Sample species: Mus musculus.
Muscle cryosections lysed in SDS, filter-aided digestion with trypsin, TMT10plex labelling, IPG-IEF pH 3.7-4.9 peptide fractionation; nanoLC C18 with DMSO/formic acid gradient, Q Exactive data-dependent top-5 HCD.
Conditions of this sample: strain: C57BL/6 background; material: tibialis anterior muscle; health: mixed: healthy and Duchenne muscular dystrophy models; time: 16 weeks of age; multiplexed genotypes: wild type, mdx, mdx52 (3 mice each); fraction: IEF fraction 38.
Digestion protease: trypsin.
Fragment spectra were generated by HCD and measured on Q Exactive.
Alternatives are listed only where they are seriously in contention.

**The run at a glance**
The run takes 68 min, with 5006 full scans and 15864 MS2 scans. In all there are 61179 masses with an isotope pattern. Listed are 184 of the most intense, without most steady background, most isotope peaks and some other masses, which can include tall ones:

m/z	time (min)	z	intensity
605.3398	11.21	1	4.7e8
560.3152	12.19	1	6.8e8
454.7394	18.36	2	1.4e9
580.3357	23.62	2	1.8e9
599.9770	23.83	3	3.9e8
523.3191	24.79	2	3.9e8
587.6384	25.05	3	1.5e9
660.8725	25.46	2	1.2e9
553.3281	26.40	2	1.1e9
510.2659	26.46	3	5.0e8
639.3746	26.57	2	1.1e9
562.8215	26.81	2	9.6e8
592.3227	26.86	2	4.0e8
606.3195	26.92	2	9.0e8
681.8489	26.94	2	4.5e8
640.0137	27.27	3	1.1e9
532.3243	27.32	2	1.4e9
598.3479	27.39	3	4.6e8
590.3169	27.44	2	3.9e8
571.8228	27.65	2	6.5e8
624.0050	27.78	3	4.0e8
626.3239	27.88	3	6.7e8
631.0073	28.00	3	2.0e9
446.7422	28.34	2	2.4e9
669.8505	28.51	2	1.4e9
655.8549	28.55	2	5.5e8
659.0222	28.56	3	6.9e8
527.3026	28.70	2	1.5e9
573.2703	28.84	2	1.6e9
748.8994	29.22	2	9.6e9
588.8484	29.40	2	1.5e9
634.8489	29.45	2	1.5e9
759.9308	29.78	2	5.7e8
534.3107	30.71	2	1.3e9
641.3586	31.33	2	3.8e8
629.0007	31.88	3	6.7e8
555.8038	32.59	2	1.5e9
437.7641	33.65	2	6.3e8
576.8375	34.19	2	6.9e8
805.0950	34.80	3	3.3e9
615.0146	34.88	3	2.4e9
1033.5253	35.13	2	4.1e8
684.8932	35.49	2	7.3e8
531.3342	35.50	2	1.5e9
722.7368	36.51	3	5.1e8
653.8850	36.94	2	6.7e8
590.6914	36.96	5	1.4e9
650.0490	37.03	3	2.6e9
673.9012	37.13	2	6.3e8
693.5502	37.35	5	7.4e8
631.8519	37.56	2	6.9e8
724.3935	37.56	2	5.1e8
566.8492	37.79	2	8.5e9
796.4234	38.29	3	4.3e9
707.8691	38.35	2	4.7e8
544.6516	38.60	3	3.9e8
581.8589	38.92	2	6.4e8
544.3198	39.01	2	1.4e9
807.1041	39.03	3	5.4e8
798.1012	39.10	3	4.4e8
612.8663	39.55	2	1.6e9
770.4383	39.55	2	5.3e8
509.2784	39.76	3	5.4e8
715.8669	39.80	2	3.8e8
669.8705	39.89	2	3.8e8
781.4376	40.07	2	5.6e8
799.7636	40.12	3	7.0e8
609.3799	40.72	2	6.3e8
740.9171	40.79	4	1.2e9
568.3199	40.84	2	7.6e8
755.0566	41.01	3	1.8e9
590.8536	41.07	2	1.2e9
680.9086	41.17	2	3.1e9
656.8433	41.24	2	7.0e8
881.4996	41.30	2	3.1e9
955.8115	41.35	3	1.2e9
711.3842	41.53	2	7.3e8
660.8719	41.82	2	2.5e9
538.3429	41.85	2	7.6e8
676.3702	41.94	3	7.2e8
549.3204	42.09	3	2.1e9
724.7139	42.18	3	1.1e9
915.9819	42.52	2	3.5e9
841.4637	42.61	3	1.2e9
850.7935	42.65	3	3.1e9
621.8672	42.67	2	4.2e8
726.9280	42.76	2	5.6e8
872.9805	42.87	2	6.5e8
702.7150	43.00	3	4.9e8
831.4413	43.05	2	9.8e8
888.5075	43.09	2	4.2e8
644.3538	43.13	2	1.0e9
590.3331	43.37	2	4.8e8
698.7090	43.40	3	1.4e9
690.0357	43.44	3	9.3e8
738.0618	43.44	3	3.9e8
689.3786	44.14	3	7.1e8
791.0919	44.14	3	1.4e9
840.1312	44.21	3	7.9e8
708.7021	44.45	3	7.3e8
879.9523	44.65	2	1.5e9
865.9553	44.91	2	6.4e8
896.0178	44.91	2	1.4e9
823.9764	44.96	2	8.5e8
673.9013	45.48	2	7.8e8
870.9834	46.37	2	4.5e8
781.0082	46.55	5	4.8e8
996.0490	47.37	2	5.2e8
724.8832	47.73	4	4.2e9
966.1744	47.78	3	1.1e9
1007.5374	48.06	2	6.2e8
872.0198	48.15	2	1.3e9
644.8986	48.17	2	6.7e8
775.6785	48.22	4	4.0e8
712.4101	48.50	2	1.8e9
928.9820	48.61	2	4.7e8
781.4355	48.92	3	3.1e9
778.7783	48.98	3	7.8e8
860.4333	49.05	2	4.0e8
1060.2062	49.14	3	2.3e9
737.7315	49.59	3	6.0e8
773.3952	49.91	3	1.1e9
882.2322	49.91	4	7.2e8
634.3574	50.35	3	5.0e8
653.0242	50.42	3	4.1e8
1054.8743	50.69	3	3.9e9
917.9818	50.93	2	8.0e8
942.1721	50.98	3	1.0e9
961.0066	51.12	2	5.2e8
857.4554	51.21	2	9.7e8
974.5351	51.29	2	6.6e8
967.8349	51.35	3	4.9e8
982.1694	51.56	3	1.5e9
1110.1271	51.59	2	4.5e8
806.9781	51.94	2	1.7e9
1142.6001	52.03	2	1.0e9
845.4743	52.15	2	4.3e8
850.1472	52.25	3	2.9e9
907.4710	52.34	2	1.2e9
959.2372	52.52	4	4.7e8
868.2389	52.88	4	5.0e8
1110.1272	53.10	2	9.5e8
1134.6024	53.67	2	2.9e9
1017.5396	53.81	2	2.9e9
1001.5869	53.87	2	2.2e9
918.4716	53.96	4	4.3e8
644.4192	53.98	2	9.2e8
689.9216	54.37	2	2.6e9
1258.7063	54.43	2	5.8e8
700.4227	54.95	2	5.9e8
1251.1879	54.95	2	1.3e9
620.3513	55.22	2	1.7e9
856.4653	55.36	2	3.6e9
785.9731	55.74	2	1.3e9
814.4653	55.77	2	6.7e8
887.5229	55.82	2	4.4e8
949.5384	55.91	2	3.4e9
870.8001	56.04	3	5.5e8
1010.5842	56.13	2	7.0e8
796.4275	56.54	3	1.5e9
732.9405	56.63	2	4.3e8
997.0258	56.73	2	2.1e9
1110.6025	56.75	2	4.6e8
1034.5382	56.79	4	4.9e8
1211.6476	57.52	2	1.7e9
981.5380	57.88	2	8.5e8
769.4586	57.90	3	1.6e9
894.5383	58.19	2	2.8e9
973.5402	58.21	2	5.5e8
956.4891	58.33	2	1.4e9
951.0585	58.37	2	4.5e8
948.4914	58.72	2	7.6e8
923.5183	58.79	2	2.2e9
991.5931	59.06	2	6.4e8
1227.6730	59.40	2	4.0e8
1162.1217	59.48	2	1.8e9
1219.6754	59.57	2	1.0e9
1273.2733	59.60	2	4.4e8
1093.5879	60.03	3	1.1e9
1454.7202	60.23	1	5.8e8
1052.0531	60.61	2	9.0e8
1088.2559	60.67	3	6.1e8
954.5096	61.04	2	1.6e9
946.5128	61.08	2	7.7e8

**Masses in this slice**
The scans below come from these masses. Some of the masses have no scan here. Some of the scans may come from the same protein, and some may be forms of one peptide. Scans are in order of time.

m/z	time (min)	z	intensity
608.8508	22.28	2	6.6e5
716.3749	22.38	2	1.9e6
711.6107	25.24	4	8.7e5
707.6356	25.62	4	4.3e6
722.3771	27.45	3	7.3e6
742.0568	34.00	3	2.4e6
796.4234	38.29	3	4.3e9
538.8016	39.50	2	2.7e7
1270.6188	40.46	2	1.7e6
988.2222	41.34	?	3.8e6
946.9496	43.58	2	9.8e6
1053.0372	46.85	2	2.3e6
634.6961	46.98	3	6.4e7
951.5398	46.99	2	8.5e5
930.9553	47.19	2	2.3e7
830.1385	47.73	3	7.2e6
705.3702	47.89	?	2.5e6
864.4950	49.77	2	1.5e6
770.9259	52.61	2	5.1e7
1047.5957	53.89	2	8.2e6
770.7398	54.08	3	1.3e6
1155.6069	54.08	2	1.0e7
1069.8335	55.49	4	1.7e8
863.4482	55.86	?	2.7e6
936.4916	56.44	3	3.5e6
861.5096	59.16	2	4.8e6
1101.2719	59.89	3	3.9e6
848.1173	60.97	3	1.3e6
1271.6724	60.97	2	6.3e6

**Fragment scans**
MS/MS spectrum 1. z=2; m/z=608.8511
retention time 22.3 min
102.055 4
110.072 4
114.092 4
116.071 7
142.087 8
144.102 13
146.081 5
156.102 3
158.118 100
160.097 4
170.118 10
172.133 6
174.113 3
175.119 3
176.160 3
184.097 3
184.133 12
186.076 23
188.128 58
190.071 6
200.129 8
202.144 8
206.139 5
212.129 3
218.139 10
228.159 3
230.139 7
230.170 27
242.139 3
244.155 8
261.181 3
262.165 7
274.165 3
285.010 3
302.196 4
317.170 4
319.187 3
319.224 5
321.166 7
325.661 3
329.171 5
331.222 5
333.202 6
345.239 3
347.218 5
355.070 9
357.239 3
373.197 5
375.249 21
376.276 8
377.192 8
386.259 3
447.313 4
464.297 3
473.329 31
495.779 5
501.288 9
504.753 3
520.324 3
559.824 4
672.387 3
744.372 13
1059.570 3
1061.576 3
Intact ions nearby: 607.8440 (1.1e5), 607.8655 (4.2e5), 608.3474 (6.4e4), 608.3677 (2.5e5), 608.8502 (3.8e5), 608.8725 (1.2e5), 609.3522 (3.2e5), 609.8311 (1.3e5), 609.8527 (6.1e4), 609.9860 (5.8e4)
Peptide matches:
* (+229.16)-GVDQDPK(+229.16) 0.90
From: Cadherin-13 (Cdh13, Q9WTR5)
Fragment assignments: y1 = 376.276, y2 = 473.329, b2 = 386.259, b3 = 501.288, b5 = 744.372, whole tag = 230.170

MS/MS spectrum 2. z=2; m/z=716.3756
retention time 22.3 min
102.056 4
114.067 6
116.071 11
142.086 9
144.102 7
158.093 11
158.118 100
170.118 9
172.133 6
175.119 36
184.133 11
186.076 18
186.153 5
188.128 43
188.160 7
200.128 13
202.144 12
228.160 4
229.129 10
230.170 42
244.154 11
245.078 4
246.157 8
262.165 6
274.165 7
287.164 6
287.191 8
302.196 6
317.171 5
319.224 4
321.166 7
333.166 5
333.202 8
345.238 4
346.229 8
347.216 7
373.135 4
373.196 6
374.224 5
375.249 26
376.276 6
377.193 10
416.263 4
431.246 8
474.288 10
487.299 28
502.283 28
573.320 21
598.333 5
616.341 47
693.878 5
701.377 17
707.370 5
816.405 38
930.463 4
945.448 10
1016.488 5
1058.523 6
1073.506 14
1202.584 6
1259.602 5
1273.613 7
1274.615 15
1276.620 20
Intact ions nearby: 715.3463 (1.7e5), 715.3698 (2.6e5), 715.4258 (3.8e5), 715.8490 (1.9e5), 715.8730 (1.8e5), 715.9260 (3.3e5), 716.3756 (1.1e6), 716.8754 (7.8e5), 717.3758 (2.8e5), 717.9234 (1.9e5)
Peptide matches:
* (+229.16)-GSGAAQDEAGLAR 0.99
From: Protein NEDD1 (Nedd1, P33215)
Fragment assignments: y1 = 175.119, y2 = 246.157, y4 = 416.263, y5 = 487.299, y6 = 616.341, y9 = 930.463, y11 = 1058.523, b1 = 287.191, b2 = 374.224, b3 = 431.246, b4 = 502.283, b5 = 573.320, b6 = 701.377, b7 = 816.405, b8 = 945.448, b9 = 1016.488, b10 = 1073.506, y1-NH3 = 158.093, y2-NH3 = 229.129, y6-H2O = 598.333, a2 = 346.229, a4 = 474.288, p-H2O 2+ = 707.370, int QDE = 373.135, Imm-E = 102.056, whole tag = 230.170

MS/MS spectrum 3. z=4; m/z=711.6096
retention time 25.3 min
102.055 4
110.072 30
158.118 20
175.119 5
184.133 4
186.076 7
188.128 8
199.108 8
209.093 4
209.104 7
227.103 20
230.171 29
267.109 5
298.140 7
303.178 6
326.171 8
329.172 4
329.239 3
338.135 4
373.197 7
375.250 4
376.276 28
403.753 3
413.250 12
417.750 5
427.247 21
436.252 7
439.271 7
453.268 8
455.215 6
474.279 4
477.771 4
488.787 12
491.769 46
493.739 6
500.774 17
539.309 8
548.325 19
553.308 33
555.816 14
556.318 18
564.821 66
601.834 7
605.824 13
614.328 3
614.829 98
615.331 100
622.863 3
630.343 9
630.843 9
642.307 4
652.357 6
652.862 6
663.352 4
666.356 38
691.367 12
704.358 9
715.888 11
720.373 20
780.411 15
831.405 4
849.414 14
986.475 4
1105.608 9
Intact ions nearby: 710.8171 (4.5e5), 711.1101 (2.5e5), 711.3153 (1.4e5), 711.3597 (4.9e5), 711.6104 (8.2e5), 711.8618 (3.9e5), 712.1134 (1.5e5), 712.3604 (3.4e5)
Peptide matches:
* (+229.16)-K(+229.16)SC(+57.02)AAEPEVEPEAHEGDGDK(+229.16) at M+1 0.99
From: Hepatoma-derived growth factor (Hdgf, P51859)
Fragment assignments: y1 = 376.276, y3 = 548.325, y4 = 663.352, y5 = 720.373, y6 = 849.414, y7 = 986.475, y7 2+ = 493.739, y10 2+ = 642.307, b3 2+ = 417.750, b4 2+ = 453.268, b5 2+ = 488.787, b6 = 1105.608, b6 2+ = 553.308, b7 2+ = 601.834, b8 2+ = 666.356, b9 2+ = 715.888, b10 2+ = 780.411, y2-NH3 = 474.279, y6-H2O = 831.405, int AEP = 298.140, int PEV = 326.171, int EPEV = 455.215, Imm-E = 102.055, Imm-H = 110.072, whole tag = 230.171

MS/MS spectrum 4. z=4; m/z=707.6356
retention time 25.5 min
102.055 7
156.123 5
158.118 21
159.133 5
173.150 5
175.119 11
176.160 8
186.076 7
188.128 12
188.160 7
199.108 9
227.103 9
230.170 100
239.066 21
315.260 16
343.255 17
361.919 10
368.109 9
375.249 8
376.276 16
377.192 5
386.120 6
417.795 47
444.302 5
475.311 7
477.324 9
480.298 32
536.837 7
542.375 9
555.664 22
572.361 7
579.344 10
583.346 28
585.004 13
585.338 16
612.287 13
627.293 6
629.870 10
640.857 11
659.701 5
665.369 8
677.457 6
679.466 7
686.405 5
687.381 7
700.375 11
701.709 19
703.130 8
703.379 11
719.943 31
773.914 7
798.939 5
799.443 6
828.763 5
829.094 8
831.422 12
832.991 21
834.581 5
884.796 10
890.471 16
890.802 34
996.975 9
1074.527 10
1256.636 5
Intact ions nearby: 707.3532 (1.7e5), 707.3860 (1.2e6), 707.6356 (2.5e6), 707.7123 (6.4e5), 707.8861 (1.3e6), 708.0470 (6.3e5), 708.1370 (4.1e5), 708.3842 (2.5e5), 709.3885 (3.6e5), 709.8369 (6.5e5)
Peptide matches:
* (+229.16)-ITQNSGEDK(+229.16)DDSEDK(+229.16)TK(+229.16) at M+1 0.99
From: Microtubule-associated serine/threonine-protein kinase 4 (Mast4, Q811L6)
Fragment assignments: y1 = 376.276, y2 = 477.324, y3 = 834.581, y3 2+ = 417.795, y4 2+ = 475.311, y6 2+ = 583.346, y7 2+ = 640.857, y9 3+ = 585.004, y16 3+ = 828.763, b1 = 343.255, b2 = 444.302, b3 = 572.361, b4 = 686.405, b8 = 1074.527, b10 2+ = 773.914, b11 2+ = 831.422, b14 2+ = 996.975, a1 = 315.260, p-NH3 4+ = 703.130, int EDK(+229.16)T = 703.379, Imm-E = 102.055, whole tag = 230.170, y9 3+ iso1 = 585.338, y16 3+ iso1 = 829.094

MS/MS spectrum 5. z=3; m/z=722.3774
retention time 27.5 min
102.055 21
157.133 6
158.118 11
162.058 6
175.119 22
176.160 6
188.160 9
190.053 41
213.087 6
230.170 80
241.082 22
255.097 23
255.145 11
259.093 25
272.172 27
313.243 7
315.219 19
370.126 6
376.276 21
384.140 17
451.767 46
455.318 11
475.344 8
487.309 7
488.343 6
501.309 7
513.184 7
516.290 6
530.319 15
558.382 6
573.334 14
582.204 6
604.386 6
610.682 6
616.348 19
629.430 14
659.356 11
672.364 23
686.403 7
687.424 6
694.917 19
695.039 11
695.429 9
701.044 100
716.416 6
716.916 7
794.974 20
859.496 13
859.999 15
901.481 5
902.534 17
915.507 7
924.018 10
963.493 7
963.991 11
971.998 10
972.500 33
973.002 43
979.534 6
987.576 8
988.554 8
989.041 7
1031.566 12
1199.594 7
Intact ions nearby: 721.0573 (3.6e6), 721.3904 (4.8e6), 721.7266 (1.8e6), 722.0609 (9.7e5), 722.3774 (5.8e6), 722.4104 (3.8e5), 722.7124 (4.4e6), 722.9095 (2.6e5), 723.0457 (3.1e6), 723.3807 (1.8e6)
Peptide matches:
* (+42.01)-M(+15.99)EEESIK(+229.16)EGSEK(+229.16)PR 0.99
From: Pleckstrin homology domain-containing family O member 2 (Plekho2, Q8K124)
Fragment assignments: y1 = 175.119, y2 = 272.172, y3 = 629.430, y3 2+ = 315.219, y6 = 902.534, y6 2+ = 451.767, y7 = 1031.566, y7 2+ = 516.290, y8 2+ = 694.917, y10 2+ = 794.974, y11 2+ = 859.496, y11 3+ = 573.334, y12 2+ = 924.018, y12 3+ = 616.348, b1 = 190.053, y2-NH3 = 255.145, y8-NH3 2+ = 686.403, y12-NH3 2+ = 915.507, y13-H2O 2+ = 979.534, b2-CH4SO = 255.097, b3-CH4SO = 384.140, b4-CH4SO = 513.184, b8-CH4SO = 1199.594, a1 = 162.058, p-CH4SO 3+ = 701.044, int SIK(+229.16) = 558.382, int ESIK(+229.16) = 687.424, Imm-E = 102.055, whole tag = 230.170, y11 2+ iso1 = 859.999

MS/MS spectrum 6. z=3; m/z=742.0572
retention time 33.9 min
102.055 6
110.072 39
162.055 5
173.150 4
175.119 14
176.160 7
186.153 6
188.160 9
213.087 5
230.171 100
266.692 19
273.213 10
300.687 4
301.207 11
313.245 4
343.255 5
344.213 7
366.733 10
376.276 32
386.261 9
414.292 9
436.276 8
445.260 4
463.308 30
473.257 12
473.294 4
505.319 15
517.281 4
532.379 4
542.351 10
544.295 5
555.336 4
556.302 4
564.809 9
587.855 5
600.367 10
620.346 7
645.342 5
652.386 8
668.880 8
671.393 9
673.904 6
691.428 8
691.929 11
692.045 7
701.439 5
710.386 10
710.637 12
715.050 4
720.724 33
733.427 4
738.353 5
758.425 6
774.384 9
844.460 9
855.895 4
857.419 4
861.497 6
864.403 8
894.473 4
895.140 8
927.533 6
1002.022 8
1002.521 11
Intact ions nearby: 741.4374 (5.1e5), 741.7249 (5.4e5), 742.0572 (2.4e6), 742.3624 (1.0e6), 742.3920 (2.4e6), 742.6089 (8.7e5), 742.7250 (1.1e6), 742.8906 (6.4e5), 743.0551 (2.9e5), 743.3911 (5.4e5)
Peptide matches:
* (+229.16)-NEATEM(+15.99)ETLVEAEK(+229.16)R 0.99
From: Myomegalin (Pde4dip, Q80YT7)
Fragment assignments: y1 = 175.119, y2 = 532.379, y2 2+ = 266.692, y4 2+ = 366.733, y5 = 861.497, y8 2+ = 587.855, b1 = 344.213, b2 = 473.257, b3 = 544.295, b4 = 645.342, b5 = 774.384, b6-CH4SO = 857.419, a2 = 445.260, p-CH4SO 3+ = 720.724, Imm-E = 102.055, whole tag = 230.171

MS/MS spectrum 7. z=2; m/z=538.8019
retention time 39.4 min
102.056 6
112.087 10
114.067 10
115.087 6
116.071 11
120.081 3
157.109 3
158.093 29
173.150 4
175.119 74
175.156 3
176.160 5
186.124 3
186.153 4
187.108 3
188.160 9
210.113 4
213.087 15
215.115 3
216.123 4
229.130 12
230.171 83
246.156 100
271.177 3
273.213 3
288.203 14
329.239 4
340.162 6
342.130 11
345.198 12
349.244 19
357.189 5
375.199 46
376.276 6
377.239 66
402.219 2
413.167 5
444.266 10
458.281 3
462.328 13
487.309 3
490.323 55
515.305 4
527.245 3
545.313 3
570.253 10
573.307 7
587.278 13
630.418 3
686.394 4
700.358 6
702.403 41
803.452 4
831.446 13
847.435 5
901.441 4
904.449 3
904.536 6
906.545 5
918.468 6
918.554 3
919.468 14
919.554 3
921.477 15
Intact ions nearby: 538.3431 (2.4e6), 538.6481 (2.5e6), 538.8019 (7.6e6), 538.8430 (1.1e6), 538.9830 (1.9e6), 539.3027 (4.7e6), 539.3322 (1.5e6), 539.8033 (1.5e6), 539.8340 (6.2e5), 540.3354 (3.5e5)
Peptide matches:
* (+229.16)-FLPDEAR 0.98
From: NADH dehydrogenase [ubiquinone] 1 subunit C2 (Ndufc2, Q9CQ54)
Fragment assignments: y1 = 175.119, y2 = 246.156, y3 = 375.199, y5 = 587.278, y6 = 700.358, b1 = 377.239, b2 = 490.323, b4 = 702.403, b5 = 831.446, y1-H2O = 157.109, y1-NH3 = 158.093, y2-NH3 = 229.130, y3-H2O = 357.189, y5-NH3 = 570.253, a1 = 349.244, a2 = 462.328, a5 = 803.452, int PD = 213.087, int PDE = 342.130, int PDEA = 413.167, Imm-E = 102.056, Imm-R-NH3 = 112.087, Imm-F = 120.081, whole tag = 230.171

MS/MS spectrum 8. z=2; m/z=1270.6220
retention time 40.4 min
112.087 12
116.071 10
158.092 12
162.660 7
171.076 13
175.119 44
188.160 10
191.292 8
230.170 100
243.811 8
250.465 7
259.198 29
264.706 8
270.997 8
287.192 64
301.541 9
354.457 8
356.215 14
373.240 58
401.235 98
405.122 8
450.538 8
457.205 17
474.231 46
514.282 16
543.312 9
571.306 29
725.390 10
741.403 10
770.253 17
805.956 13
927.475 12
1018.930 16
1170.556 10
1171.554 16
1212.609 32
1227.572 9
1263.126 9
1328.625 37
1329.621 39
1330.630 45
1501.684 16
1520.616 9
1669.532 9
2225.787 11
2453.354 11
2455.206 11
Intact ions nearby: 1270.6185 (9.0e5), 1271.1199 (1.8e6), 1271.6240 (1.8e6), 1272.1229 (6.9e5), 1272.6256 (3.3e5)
Peptide matches:
* (+229.16)-GNP(+15.99)GPTGTIGDTGPP(+15.99)GLQGMP(+15.99)GER 0.25
* (+229.16)-GNP(+15.99)GPTGTIGDTGPPGLQGM(+15.99)P(+15.99)GER 0.10
* something else 0.65
From: Collagen alpha-2(V) chain (Col5a2, Q3U962), if the peptide is right
Fragment assignments (first sequence): y1 = 175.119, y4 = 474.231, y11 = 1170.556, y12 = 1227.572, y13 = 1328.625, b1 = 287.192, b2 = 401.235, b3 = 514.282, b4 = 571.306, b8 = 927.475, b11 = 1212.609, y1-NH3 = 158.092, y4-NH3 = 457.205, a1 = 259.198, a2 = 373.240, a4 = 543.312, int P(+15.99)G = 171.076, Imm-R-NH3 = 112.087, whole tag = 230.170, y13 iso1 = 1329.621, y13 iso2 = 1330.630

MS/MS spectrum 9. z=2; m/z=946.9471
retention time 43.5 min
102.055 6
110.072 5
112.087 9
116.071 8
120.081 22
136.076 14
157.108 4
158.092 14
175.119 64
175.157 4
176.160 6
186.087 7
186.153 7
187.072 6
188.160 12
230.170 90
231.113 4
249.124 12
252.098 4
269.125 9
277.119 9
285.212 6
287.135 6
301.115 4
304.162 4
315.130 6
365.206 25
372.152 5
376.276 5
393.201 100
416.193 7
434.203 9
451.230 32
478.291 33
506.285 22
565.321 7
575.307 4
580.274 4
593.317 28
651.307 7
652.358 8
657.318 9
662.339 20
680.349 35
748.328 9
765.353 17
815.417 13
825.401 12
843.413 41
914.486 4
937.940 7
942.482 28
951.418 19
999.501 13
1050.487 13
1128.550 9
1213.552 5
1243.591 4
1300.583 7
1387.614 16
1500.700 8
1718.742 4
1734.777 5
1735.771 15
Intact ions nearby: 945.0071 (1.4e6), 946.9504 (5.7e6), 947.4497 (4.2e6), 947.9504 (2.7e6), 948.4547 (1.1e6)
Peptide matches:
* (+229.16)-M(+31.99)ISSYVGENAEFER 0.90
From: Succinyl-CoA:3-ketoacid coenzyme A transferase 1, mitochondrial (Oxct1, Q9D0K2)
Fragment assignments: y1 = 175.119, y2 = 304.162, y3 = 451.230, y4 = 580.274, y5 = 651.307, y6 = 765.353, y8 = 951.418, y9 = 1050.487, y10 = 1213.552, y11 = 1300.583, y12 = 1387.614, y13 = 1500.700, b1 = 393.201, b2 = 506.285, b3 = 593.317, b4 = 680.349, b5 = 843.413, b6 = 942.482, b7 = 999.501, b8 = 1128.550, y1-H2O = 157.108, y1-NH3 = 158.092, y2-NH3 = 287.135, y3-NH3 = 434.203, y6-NH3 = 748.328, b3-H2O = 575.307, b4-H2O = 662.339, b5-H2O = 825.401, a1 = 365.206, a2 = 478.291, a3 = 565.321, a4 = 652.358, a5 = 815.417, a6 = 914.486, p-H2O 2+ = 937.940, int NA = 186.087, int GE = 187.072, int EF-CO = 249.124, int EF = 277.119, int GEN = 301.115, int ENA = 315.130, int GENA = 372.152, Imm-E = 102.055, Imm-R-NH3 = 112.087, Imm-F = 120.081, Imm-Y = 136.076, whole tag = 230.170

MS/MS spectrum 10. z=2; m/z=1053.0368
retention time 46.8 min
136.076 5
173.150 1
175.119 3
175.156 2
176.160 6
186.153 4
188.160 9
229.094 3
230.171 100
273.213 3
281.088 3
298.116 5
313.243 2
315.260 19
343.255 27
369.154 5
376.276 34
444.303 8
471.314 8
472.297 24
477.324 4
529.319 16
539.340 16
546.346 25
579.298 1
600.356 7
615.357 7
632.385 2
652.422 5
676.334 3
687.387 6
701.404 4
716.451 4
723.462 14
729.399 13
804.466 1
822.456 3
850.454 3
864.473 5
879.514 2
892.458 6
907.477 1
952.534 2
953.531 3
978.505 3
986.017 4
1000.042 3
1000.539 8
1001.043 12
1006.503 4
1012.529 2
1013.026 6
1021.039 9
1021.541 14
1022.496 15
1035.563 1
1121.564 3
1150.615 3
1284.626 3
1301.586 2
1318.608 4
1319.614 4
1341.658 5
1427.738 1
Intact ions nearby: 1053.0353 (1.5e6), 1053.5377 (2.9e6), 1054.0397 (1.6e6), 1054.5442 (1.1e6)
Peptide matches:
* (+229.16)-LEE(+14.02)NYNM(+15.99)NDALYK(+229.16) 0.90
From: Serpin B6 (Serpinb6, Q60854)
Fragment assignments: y1 = 376.276, y2 = 539.340, y3 = 652.422, y4 = 723.462, y6 = 952.534, b1 = 343.255, b2 = 472.297, b3 = 615.357, b4 = 729.399, b5 = 892.458, b6 = 1006.503, y7-CH4SO = 1035.563, b9-CH4SO = 1318.608, a1 = 315.260, a2 = 444.303, a4 = 701.404, a5 = 864.473, a6 = 978.505, p-CH4SO 2+ = 1021.039, Imm-Y = 136.076, whole tag = 230.171, p-CH4SO 2+ iso1 = 1021.541, b9-CH4SO iso1 = 1319.614

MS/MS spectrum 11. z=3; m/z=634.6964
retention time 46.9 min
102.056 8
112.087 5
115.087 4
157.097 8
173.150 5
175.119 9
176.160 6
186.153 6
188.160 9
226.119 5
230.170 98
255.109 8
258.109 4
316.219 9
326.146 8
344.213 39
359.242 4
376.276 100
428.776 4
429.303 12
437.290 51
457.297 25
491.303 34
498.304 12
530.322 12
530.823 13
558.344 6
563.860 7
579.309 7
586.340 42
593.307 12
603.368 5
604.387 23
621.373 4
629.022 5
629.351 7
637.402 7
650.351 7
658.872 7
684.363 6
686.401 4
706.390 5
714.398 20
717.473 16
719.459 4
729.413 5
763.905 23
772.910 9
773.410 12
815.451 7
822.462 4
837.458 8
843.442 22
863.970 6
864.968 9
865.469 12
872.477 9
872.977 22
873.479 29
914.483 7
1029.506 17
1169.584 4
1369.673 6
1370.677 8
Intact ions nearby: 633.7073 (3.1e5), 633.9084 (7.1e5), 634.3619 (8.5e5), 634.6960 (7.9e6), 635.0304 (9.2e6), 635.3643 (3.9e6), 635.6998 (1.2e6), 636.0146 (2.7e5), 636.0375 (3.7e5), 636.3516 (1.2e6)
Peptide matches:
* (+229.16)-NLEQEADRLIDK(+229.16) 0.99
From: Laminin subunit alpha-2 (Lama2, Q60675)
Fragment assignments: y1 = 376.276, y2 = 491.303, y3 = 604.387, y4 = 717.473, y4 2+ = 359.242, y5 2+ = 437.290, y7 2+ = 530.322, y9 2+ = 658.872, b1 = 344.213, b2 = 457.297, b3 = 586.340, b4 = 714.398, b5 = 843.442, b6 = 914.483, b7 = 1029.506, b8 2+ = 593.307, b10 2+ = 706.390, b11 2+ = 763.905, y5-NH3 2+ = 428.776, a1 = 316.219, a2 = 429.303, a3 = 558.344, a4 = 686.401, a5 = 815.451, p-NH3 3+ = 629.022, int EQ = 258.109, int DRLI = 498.304, Imm-E = 102.056, Imm-R-NH3 = 112.087, whole tag = 230.170, y7 2+ iso1 = 530.823, p-NH3 3+ iso1 = 629.351

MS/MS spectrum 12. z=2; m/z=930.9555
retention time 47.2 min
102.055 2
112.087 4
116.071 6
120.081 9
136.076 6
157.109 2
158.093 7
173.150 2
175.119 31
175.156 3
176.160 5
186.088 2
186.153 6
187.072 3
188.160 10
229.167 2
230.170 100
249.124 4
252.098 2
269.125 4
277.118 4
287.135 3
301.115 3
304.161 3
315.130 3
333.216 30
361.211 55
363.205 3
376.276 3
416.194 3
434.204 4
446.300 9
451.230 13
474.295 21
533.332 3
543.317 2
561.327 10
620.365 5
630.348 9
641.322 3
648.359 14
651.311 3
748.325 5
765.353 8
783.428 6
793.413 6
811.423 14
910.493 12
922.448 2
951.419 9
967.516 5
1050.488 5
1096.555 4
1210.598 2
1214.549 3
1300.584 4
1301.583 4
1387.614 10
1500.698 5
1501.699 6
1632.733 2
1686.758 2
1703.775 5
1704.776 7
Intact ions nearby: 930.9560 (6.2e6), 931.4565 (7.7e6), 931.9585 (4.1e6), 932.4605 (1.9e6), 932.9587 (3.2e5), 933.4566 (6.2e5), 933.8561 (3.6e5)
Against scan 9, this peptide measures about 31.98 Da lighter. Recurring here: scan 9's y3, y5, y6, y8, y9, y11, y12 and y13. Shifted by that mass: scan 9's b1 to 361.211, b2 to 474.295, b3 to 561.327, b4 to 648.359, b5 to 811.423.
Peptide matches:
* (+229.16)-MISSYVGENAEFER 0.99
From: Succinyl-CoA:3-ketoacid coenzyme A transferase 1, mitochondrial (Oxct1, Q9D0K2)
Fragment assignments: y1 = 175.119, y2 = 304.161, y3 = 451.230, y5 = 651.311, y6 = 765.353, y8 = 951.419, y9 = 1050.488, y11 = 1300.584, y12 = 1387.614, y13 = 1500.698, b1 = 361.211, b2 = 474.295, b3 = 561.327, b4 = 648.359, b5 = 811.423, b6 = 910.493, b7 = 967.516, b8 = 1096.555, b9 = 1210.598, y1-H2O = 157.109, y1-NH3 = 158.093, y2-NH3 = 287.135, y3-NH3 = 434.204, y6-NH3 = 748.325, b3-H2O = 543.317, b4-H2O = 630.348, b5-H2O = 793.413, a1 = 333.216, a2 = 446.300, a3 = 533.332, a4 = 620.365, a5 = 783.428, p-NH3 2+ = 922.448, int NA = 186.088, int GE = 187.072, int EF-CO = 249.124, int EF = 277.118, int GEN = 301.115, int ENA = 315.130, Imm-E = 102.055, Imm-R-NH3 = 112.087, Imm-F = 120.081, Imm-Y = 136.076, whole tag = 230.170, y11 iso1 = 1301.583, y13 iso1 = 1501.699

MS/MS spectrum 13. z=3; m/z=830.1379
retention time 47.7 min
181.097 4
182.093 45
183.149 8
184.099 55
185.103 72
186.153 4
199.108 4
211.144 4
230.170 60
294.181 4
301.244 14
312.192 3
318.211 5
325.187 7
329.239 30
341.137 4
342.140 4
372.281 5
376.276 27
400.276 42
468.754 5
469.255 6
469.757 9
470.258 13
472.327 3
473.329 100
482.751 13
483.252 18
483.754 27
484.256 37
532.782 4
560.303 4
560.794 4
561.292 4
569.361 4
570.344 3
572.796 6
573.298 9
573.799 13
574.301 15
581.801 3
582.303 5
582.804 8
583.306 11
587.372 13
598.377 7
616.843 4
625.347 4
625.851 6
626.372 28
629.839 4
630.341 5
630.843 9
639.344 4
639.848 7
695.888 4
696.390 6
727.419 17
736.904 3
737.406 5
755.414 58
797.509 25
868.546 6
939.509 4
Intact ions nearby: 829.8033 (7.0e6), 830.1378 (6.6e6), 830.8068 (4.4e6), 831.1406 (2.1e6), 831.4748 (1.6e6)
Peptide matches:
* (+229.16)-VAPE(+14.02)E(+14.02)HPM(+15.99)LLTEAPLNPK(+229.16) 0.15
* (+229.16)-VAPEE(+14.02)HPM(+15.99)LLTE(+14.02)APLNPK(+229.16) 0.10
* (+229.16)-VAP(+15.99)E(+14.02)E(+14.02)HPMLLTEAPLNPK(+229.16) 0.05
* something else 0.70
From: a variant or close relative of Actin, alpha skeletal muscle (Acta1, P68134), if the peptide is right
Fragment assignments (first sequence): y1 = 376.276, y2 = 473.329, y3 = 587.372, y5 = 797.509, y6 = 868.546, b1 = 329.239, b2 = 400.276, b8 2+ = 582.804, b9 2+ = 639.344, b10 2+ = 695.888, y3-H2O = 569.361, y3-NH3 = 570.344, y11-H2O 2+ = 727.419, b8-H2O 2+ = 573.799, b9-H2O 2+ = 630.341, b11-H2O 2+ = 737.406, a1 = 301.244, a2 = 372.281, int PLN = 325.187, whole tag = 230.170, b8-H2O 2+ iso1 = 574.301, b10 2+ iso1 = 696.390

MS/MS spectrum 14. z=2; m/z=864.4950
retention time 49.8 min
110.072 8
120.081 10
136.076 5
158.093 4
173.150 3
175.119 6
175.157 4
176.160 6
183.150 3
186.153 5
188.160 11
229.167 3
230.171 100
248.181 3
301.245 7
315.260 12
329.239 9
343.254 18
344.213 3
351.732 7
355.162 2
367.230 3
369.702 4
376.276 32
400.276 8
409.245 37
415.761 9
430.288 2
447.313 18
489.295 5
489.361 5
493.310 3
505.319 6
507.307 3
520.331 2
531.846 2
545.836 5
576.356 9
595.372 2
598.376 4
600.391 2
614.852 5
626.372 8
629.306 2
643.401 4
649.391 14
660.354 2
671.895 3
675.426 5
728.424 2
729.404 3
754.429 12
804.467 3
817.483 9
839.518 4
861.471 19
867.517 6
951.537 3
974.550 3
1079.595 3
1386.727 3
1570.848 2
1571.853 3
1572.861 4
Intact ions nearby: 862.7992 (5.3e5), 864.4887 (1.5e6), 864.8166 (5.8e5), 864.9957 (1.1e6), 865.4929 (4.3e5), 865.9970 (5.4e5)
Peptide matches:
* (+229.16)-LGPEQLPDC(+57.02)LK(+229.16) 0.99
From: Malate dehydrogenase, mitochondrial (Mdh2, P08249)
Fragment assignments: y1 = 376.276, y2 = 489.361, y3 = 649.391, y5 = 861.471, y6 = 974.550, b1 = 343.254, b2 = 400.276, b4 = 626.372, b5 = 754.429, b6 = 867.517, b8 = 1079.595, a1 = 315.260, a4 = 598.376, a6 = 839.518, int PEQ = 355.162, whole tag = 230.171

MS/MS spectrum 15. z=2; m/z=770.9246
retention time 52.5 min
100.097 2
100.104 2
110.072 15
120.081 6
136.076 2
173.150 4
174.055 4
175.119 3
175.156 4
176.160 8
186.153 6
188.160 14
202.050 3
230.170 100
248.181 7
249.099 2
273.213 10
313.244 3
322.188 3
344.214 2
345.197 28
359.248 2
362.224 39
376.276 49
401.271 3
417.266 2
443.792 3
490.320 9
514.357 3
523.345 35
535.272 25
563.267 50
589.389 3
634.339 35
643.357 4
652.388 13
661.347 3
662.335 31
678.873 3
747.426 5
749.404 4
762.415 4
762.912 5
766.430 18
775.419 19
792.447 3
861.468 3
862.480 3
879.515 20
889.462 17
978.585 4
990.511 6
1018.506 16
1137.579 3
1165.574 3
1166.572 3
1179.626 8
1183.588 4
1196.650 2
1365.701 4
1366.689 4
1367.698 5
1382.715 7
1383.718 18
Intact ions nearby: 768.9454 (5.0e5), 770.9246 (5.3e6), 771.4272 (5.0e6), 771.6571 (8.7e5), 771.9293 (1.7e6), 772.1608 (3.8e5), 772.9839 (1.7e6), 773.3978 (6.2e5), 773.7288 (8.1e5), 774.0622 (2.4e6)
Peptide matches:
* (+229.16)-DW(+31.99)VLNEFK(+229.16) 0.90
From: Probable ATP-dependent RNA helicase DDX5 (Ddx5, Q61656)
Fragment assignments: y1 = 376.276, y2 = 523.345, y3 = 652.388, y4 = 766.430, y5 = 879.515, y6 = 978.585, y7 = 1196.650, b1 = 345.197, b2 = 563.267, b3 = 662.335, b4 = 775.419, b5 = 889.462, b6 = 1018.506, b7 = 1165.574, y1-NH3 = 359.248, y4-NH3 = 749.404, y5-NH3 = 862.480, y7-NH3 = 1179.626, a2 = 535.272, a3 = 634.339, a4 = 747.426, a5 = 861.468, a6 = 990.511, a7 = 1137.579, p-NH3 2+ = 762.415, Imm-F = 120.081, whole tag = 230.170, p-NH3 2+ iso1 = 762.912, b7 iso1 = 1166.572

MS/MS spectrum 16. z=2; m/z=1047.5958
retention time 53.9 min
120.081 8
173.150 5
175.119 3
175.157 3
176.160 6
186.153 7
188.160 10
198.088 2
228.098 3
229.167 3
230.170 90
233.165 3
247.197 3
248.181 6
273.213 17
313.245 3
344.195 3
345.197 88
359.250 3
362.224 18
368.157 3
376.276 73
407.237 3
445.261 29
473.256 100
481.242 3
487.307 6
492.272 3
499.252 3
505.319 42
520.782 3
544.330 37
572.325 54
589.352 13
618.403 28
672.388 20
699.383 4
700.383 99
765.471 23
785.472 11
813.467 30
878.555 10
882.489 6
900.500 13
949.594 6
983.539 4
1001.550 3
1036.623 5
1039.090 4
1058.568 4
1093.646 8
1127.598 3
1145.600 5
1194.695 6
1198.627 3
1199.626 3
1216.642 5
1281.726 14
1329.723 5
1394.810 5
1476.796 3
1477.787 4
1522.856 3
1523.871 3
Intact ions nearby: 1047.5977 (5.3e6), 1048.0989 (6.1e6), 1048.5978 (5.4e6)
Peptide matches:
* (+229.16)-DQVQISTGSALFIEK(+229.16) 0.99
From: Serine protease inhibitor A3N (Serpina3n, Q91WP6)
Fragment assignments: y1 = 376.276, y2 = 505.319, y3 = 618.403, y4 = 765.471, y5 = 878.555, y6 = 949.594, y7 = 1036.623, y8 = 1093.646, y9 = 1194.695, y10 = 1281.726, y11 = 1394.810, y12 = 1522.856, b1 = 345.197, b2 = 473.256, b3 = 572.325, b4 = 700.383, b5 = 813.467, b6 = 900.500, b7 = 1001.550, b8 = 1058.568, b9 = 1145.600, b10 = 1216.642, b11 = 1329.723, b12 = 1476.796, y1-NH3 = 359.250, y2-H2O = 487.307, b6-H2O = 882.489, b7-H2O = 983.539, b9-H2O = 1127.598, b10-H2O = 1198.627, a2 = 445.261, a3 = 544.330, a4 = 672.388, a5 = 785.472, p-NH3 2+ = 1039.090, Imm-F = 120.081, whole tag = 230.170, b10-H2O iso1 = 1199.626, b12 iso1 = 1477.787, y12 iso1 = 1523.871

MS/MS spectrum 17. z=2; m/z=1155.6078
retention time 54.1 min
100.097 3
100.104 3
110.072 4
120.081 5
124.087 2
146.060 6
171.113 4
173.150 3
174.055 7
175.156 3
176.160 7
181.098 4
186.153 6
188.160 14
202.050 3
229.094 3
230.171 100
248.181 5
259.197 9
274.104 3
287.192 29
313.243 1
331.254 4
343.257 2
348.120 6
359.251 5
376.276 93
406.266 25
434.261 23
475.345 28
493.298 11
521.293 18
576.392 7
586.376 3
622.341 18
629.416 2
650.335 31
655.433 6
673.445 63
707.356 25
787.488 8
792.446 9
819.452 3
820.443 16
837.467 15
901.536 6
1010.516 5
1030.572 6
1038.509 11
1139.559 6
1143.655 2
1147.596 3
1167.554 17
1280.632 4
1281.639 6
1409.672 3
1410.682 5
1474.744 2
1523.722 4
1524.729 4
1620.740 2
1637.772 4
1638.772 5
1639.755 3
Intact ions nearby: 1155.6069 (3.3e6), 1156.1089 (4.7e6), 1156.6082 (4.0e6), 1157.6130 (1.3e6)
Peptide matches:
* (+229.16)-GFSEGLW(+31.99)EIENNPTVK(+229.16) 0.90
From: Hepatoma-derived growth factor (Hdgf, P51859)
Fragment assignments: y1 = 376.276, y2 = 475.345, y3 = 576.392, y4 = 673.445, y5 = 787.488, y6 = 901.536, y7 = 1030.572, y8 = 1143.655, b1 = 287.192, b2 = 434.261, b3 = 521.293, b4 = 650.335, b5 = 707.356, b6 = 820.443, b7 = 1038.509, b8 = 1167.554, b9 = 1280.632, b10 = 1409.672, b11 = 1523.722, b12 = 1637.772, y1-NH3 = 359.251, y4-H2O = 655.433, b12-NH3 = 1620.740, a1 = 259.197, a2 = 406.266, a3 = 493.298, a4 = 622.341, a6 = 792.446, a7 = 1010.516, a8 = 1139.559, int GL = 171.113, int NN = 229.094, int SEG = 274.104, int W(+31.99)E = 348.120, Imm-F = 120.081, whole tag = 230.171, b9 iso1 = 1281.639, b10 iso1 = 1410.682, b11 iso1 = 1524.729, b12 iso1 = 1638.772

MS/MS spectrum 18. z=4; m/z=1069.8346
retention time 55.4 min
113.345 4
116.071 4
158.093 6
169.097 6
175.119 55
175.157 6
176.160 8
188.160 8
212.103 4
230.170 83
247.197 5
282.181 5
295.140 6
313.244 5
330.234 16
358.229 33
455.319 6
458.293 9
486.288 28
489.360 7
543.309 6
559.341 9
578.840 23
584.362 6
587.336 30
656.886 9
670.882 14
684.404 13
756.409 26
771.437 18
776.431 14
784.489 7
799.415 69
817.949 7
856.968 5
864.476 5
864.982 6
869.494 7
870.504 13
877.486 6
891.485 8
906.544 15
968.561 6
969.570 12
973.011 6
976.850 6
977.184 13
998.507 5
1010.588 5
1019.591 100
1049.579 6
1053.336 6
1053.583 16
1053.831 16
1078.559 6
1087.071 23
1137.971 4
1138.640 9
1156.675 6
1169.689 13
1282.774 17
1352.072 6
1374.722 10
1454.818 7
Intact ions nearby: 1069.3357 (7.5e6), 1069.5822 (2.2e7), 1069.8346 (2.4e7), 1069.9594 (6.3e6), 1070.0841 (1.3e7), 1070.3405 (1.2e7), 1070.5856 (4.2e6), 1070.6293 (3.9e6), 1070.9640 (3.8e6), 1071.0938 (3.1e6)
Peptide matches:
* (+229.16)-QQTPDK(+229.16)PSPNM(+15.99)FYIDPEK(+229.16)GDIVTVVSPALLDR at M+2 0.98
From: Cadherin-13 (Cdh13, Q9WTR5)
Fragment assignments: y1 = 175.119, y6 = 684.404, y7 = 771.437, y8 = 870.504, y9 = 969.570, y11 = 1169.689, y12 = 1282.774, y14 = 1454.818, y15 2+ = 906.544, y17 2+ = 1019.591, b1 = 358.229, b2 = 486.288, b3 = 587.336, b5 = 799.415, b6 = 1156.675, b6 2+ = 578.840, b8 2+ = 670.882, b10 2+ = 776.431, y1-NH3 = 158.093, y17-H2O 2+ = 1010.588, a1 = 330.234, a2 = 458.293, a3 = 559.341, p-CH4SO 4+ = 1053.336, int PA = 169.097, int PN = 212.103, int PAL = 282.181, int K(+229.16)P = 455.319, int PEK(+229.16) = 584.362, int PEK(+229.16)GD = 756.409, int PEK(+229.16)GDI = 869.494, whole tag = 230.170, p-CH4SO 4+ iso1 = 1053.583, p-CH4SO 4+ iso2 = 1053.831

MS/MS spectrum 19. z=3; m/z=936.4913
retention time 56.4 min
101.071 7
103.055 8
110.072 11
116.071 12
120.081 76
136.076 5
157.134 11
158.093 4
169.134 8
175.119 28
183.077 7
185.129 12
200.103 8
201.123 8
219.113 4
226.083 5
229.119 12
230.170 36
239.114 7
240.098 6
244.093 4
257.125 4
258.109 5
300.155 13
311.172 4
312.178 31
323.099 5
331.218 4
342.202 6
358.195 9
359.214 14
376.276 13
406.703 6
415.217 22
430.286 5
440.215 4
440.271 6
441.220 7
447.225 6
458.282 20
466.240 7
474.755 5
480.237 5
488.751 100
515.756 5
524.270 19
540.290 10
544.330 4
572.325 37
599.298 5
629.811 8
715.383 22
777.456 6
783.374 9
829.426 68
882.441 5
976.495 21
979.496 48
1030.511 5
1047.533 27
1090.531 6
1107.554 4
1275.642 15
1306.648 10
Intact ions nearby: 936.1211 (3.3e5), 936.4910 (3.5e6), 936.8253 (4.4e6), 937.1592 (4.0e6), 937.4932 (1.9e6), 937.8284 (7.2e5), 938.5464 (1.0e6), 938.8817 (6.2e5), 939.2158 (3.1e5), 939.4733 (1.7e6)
Peptide matches:
* (+229.16)-EVNE(+14.02)NFAIDLIAQQPVNEVEHR 0.90
From: NADH dehydrogenase [ubiquinone] iron-sulfur protein 6, mitochondrial (Ndufs6, P52503)
Fragment assignments: y1 = 175.119, y2 = 312.178, y3 = 441.220, y4 = 540.290, y6 = 783.374, y7 = 882.441, y8 = 979.496, y9 = 1107.554, y11 = 1306.648, b1 = 359.214, b2 = 458.282, b3 = 572.325, b4 = 715.383, b5 = 829.426, b6 = 976.495, b7 = 1047.533, b9 = 1275.642, y1-NH3 = 158.093, y9-NH3 = 1090.531, b2-H2O = 440.271, b7-NH3 = 1030.511, a1 = 331.218, a2 = 430.286, a3 = 544.330, int AI-CO = 157.134, int AI = 185.129, int AQ = 200.103, int ID-CO = 201.123, int FA = 219.113, int NE-H2O = 226.083, int ID = 229.119, int NE(+14.02)-H2O = 240.098, int NE = 244.093, int QQ = 257.125, int NE(+14.02) = 258.109, int AID = 300.155, int PVN = 311.172, int IDL = 342.202, int PVNE = 440.215, int FAID = 447.225, Imm-Q = 101.071, Imm-H = 110.072, Imm-F = 120.081, whole tag = 230.170

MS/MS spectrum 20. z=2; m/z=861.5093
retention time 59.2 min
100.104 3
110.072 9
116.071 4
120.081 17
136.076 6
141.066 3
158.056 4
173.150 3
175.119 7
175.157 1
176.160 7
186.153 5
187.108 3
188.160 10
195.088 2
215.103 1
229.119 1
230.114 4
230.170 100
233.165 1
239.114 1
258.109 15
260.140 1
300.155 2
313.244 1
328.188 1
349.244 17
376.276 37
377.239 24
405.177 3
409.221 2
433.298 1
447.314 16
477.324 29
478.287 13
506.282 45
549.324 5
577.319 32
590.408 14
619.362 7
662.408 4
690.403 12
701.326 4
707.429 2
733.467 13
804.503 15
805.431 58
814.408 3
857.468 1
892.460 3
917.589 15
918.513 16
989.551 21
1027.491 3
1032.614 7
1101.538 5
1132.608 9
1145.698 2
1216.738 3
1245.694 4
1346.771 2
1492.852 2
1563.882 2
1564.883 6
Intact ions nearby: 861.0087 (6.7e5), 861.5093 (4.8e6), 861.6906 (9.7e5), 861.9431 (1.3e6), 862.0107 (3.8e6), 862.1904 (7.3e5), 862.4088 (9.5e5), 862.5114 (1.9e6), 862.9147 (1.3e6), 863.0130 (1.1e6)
Peptide matches:
* (+229.16)-FEALDLAE(+14.02)LTK(+229.16) 0.90
From: FUN14 domain-containing protein 2 (Fundc2, Q9D6K8)
Fragment assignments: y1 = 376.276, y2 = 477.324, y3 = 590.408, y4 = 733.467, y5 = 804.503, y6 = 917.589, y7 = 1032.614, y8 = 1145.698, y9 = 1216.738, b1 = 377.239, b2 = 506.282, b3 = 577.319, b4 = 690.403, b5 = 805.431, b6 = 918.513, b7 = 989.551, b8 = 1132.608, b9 = 1245.694, a1 = 349.244, a2 = 478.287, a3 = 549.324, a4 = 662.408, int AE(+14.02)-CO = 187.108, int AE(+14.02) = 215.103, int LD = 229.119, int ALD = 300.155, int LAE(+14.02) = 328.188, Imm-F = 120.081, whole tag = 230.170

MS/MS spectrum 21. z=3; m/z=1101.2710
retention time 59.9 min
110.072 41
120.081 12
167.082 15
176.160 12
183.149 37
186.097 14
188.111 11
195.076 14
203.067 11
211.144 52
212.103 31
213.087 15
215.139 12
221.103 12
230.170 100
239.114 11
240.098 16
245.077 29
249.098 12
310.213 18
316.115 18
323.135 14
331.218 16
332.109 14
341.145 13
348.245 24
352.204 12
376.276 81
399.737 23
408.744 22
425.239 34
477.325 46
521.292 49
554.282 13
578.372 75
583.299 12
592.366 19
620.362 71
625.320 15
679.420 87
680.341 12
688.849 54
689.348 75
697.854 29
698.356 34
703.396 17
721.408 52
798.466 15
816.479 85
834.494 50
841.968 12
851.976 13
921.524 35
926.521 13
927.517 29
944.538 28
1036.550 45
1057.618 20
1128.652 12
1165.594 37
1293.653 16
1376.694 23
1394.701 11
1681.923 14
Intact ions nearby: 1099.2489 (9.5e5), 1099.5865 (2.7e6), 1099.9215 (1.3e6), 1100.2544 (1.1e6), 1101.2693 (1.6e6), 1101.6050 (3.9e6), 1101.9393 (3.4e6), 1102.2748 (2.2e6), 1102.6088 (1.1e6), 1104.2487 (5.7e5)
Peptide matches:
* (+229.16)-TW(+3.99)VTLSDEQTILPLVDEALQHTTTK(+229.16) 0.90
From: Laminin subunit alpha-2 (Lama2, Q60675)
Fragment assignments: y1 = 376.276, y2 = 477.325, y3 = 578.372, y4 = 679.420, y5 = 816.479, y5 2+ = 408.744, y6 = 944.538, y7 = 1057.618, y8 = 1128.652, y13 = 1681.923, b1 = 331.218, b2 = 521.292, b3 = 620.362, b4 = 721.408, b5 = 834.494, b6 = 921.524, b7 = 1036.550, b8 = 1165.594, b9 = 1293.653, b10 = 1394.701, y5-H2O = 798.466, y5-H2O 2+ = 399.737, y6-H2O = 926.521, y6-NH3 = 927.517, b4-H2O = 703.396, b10-H2O = 1376.694, a3 = 592.366, int LP-CO = 183.149, int SD = 203.067, int LP = 211.144, int TL = 215.139, int HT-H2O = 221.103, int HT = 239.114, int DE = 245.077, int PLV = 310.213, int DEA = 316.115, int SDE = 332.109, int PLVD = 425.239, int PLVDE = 554.282, int PLVDEA = 625.320, Imm-H = 110.072, whole tag = 230.170

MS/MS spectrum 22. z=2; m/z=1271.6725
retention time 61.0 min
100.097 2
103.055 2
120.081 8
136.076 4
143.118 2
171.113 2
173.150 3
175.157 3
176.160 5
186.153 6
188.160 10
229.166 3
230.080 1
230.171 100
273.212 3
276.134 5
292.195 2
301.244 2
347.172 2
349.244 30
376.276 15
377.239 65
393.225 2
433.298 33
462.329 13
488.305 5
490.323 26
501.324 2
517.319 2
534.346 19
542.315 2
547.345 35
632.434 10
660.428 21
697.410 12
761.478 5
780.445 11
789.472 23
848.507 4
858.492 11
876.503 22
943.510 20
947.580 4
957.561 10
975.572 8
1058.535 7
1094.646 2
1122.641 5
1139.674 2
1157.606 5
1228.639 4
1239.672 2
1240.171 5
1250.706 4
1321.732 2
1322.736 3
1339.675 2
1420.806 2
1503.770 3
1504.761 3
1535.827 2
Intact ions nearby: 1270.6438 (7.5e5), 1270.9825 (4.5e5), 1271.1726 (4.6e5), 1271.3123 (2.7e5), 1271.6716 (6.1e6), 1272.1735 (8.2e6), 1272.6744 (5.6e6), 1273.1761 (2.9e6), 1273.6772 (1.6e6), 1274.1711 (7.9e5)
Peptide matches:
* (+229.16)-FIGLESVFQAVDYM(+15.99)YTGK(+229.16) 0.99
From: Prostaglandin reductase-3 (Ptgr3, Q8BGC4)
Fragment assignments: y1 = 376.276, y2 = 433.298, y3 = 534.346, y4 = 697.410, b1 = 377.239, b2 = 490.323, b3 = 547.345, b4 = 660.428, b5 = 789.472, b6 = 876.503, b7 = 975.572, b8 = 1122.641, b9 = 1250.706, b10 = 1321.732, b11 = 1420.806, b12 = 1535.827, y3-NH3 = 517.319, y5-CH4SO = 780.445, y6-CH4SO = 943.510, y7-CH4SO = 1058.535, y8-CH4SO = 1157.606, y9-CH4SO = 1228.639, y11-CH4SO = 1503.770, b6-H2O = 858.492, b7-H2O = 957.561, a1 = 349.244, a2 = 462.329, a4 = 632.434, a5 = 761.478, a6 = 848.507, a7 = 947.580, a8 = 1094.646, p-CH4SO 2+ = 1239.672, int IG-CO = 143.118, int IG = 171.113, int FQ = 276.134, int FQA = 347.172, Imm-F = 120.081, Imm-Y = 136.076, whole tag = 230.171, p-CH4SO 2+ iso1 = 1240.171, b10 iso1 = 1322.736, y11-CH4SO iso1 = 1504.761

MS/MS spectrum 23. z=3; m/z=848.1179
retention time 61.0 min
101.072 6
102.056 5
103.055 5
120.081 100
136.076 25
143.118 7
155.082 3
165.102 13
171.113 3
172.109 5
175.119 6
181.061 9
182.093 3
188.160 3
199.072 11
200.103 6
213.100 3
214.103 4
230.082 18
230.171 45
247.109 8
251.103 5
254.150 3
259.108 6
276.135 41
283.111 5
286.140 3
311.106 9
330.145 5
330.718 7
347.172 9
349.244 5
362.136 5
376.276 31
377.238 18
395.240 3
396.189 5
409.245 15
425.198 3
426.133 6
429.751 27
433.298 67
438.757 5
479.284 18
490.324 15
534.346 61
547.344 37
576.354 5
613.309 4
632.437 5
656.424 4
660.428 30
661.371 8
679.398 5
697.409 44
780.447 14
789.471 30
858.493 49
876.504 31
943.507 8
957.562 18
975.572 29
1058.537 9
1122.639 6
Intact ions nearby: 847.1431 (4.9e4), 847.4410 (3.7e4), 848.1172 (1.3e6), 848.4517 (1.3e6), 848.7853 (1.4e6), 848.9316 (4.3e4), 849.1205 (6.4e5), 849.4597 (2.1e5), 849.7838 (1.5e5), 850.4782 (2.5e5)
The same neutral mass as scan 22, in a different charge state and at about the same time. Shared peaks include that scan's b5, b6, b7, b8, y1, y2, y3 and y4.
Peptide matches:
* (+229.16)-FIGLESVFQAVDYM(+15.99)YTGK(+229.16) 0.99
From: Prostaglandin reductase-3 (Ptgr3, Q8BGC4)
Fragment assignments: y1 = 376.276, y2 = 433.298, y3 = 534.346, y4 = 697.409, b1 = 377.238, b2 = 490.324, b3 = 547.344, b4 = 660.428, b5 = 789.471, b6 = 876.504, b7 = 975.572, b8 = 1122.639, y4-H2O = 679.398, y5-CH4SO = 780.447, y6-CH4SO = 943.507, y7-CH4SO = 1058.537, b6-H2O = 858.493, b7-H2O = 957.562, a1 = 349.244, a4 = 632.437, int IG-CO = 143.118, int IG = 171.113, int QA-CO = 172.109, int QA = 200.103, int FQ = 276.135, int YM(+15.99)-CO = 283.111, int AVD = 286.140, int YM(+15.99) = 311.106, int FQA = 347.172, int DYM(+15.99) = 426.133, Imm-Q = 101.072, Imm-E = 102.056, Imm-F = 120.081, Imm-Y = 136.076, whole tag = 230.171

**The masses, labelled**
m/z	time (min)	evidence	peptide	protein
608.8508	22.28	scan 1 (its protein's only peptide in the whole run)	(+229.16)-GVDQDPK(+229.16)	Cdh13 (rests on one peptide)
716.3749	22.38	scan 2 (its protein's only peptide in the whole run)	(+229.16)-GSGAAQDEAGLAR	Nedd1 (rests on one peptide)
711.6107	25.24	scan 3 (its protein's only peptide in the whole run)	(+229.16)-K(+229.16)SC(+57.02)AAEPEVEPEAHEGDGDK(+229.16) at M+1	Hdgf (rests on one peptide)
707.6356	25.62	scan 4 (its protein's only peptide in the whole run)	(+229.16)-ITQNSGEDK(+229.16)DDSEDK(+229.16)TK(+229.16) at M+1	Mast4 (rests on one peptide)
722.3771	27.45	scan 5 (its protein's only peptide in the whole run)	(+42.01)-M(+15.99)EEESIK(+229.16)EGSEK(+229.16)PR	Plekho2 (rests on one peptide)
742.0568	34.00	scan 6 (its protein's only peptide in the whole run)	(+229.16)-NEATEM(+15.99)ETLVEAEK(+229.16)R	Pde4dip (rests on one peptide)
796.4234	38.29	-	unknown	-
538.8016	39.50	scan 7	(+229.16)-FLPDEAR	Ndufc2
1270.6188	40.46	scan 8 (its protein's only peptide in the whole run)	(+229.16)-GNP(+15.99)GPTGTIGDTGPP(+15.99)GLQGMP(+15.99)GER (only a guess)	Col5a2, if the peptide is right (rests on one peptide)
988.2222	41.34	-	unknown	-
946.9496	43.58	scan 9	(+229.16)-M(+31.99)ISSYVGENAEFER	Oxct1
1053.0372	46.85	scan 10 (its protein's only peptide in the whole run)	(+229.16)-LEE(+14.02)NYNM(+15.99)NDALYK(+229.16)	Serpinb6 (rests on one peptide)
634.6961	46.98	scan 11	(+229.16)-NLEQEADRLIDK(+229.16)	Lama2
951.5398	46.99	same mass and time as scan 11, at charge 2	(+229.16)-NLEQEADRLIDK(+229.16)	Lama2
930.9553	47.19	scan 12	(+229.16)-MISSYVGENAEFER	Oxct1
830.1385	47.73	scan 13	(+229.16)-VAPE(+14.02)E(+14.02)HPM(+15.99)LLTEAPLNPK(+229.16) (only a guess)	a variant or close relative of Acta1, if the peptide is right
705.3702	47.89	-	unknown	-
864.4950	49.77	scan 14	(+229.16)-LGPEQLPDC(+57.02)LK(+229.16)	Mdh2
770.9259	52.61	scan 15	(+229.16)-DW(+31.99)VLNEFK(+229.16)	Ddx5
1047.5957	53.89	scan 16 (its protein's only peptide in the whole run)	(+229.16)-DQVQISTGSALFIEK(+229.16)	Serpina3n (rests on one peptide)
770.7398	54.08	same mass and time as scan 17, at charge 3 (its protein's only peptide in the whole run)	(+229.16)-GFSEGLW(+31.99)EIENNPTVK(+229.16)	Hdgf (rests on one peptide)
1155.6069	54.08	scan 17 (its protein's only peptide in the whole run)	(+229.16)-GFSEGLW(+31.99)EIENNPTVK(+229.16)	Hdgf (rests on one peptide)
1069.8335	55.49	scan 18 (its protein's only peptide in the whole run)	(+229.16)-QQTPDK(+229.16)PSPNM(+15.99)FYIDPEK(+229.16)GDIVTVVSPALLDR at M+2	Cdh13 (rests on one peptide)
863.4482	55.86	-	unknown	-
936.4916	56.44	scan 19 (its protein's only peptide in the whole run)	(+229.16)-EVNE(+14.02)NFAIDLIAQQPVNEVEHR	Ndufs6 (rests on one peptide)
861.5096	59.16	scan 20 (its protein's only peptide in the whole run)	(+229.16)-FEALDLAE(+14.02)LTK(+229.16)	Fundc2 (rests on one peptide)
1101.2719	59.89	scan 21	(+229.16)-TW(+3.99)VTLSDEQTILPLVDEALQHTTTK(+229.16)	Lama2
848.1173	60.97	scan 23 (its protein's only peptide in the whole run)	(+229.16)-FIGLESVFQAVDYM(+15.99)YTGK(+229.16)	Ptgr3 (rests on one peptide)
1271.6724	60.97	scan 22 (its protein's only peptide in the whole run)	(+229.16)-FIGLESVFQAVDYM(+15.99)YTGK(+229.16)	Ptgr3 (rests on one peptide)

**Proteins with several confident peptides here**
- Scans 1 and 18: 2 peptides of Cadherin-13 (Cdh13, Q9WTR5). These scans cover residues 179-185 and 288-319 of its 714 residues.
- Scans 3 and 17: 2 peptides of Hepatoma-derived growth factor (Hdgf, P51859). These scans cover residues 81-96 and 106-125 of its 237 residues.
- Scans 11 and 21: 2 peptides of Laminin subunit alpha-2 (Lama2, Q60675). These scans cover residues 1180-1204 and 2097-2108 of its 3118 residues.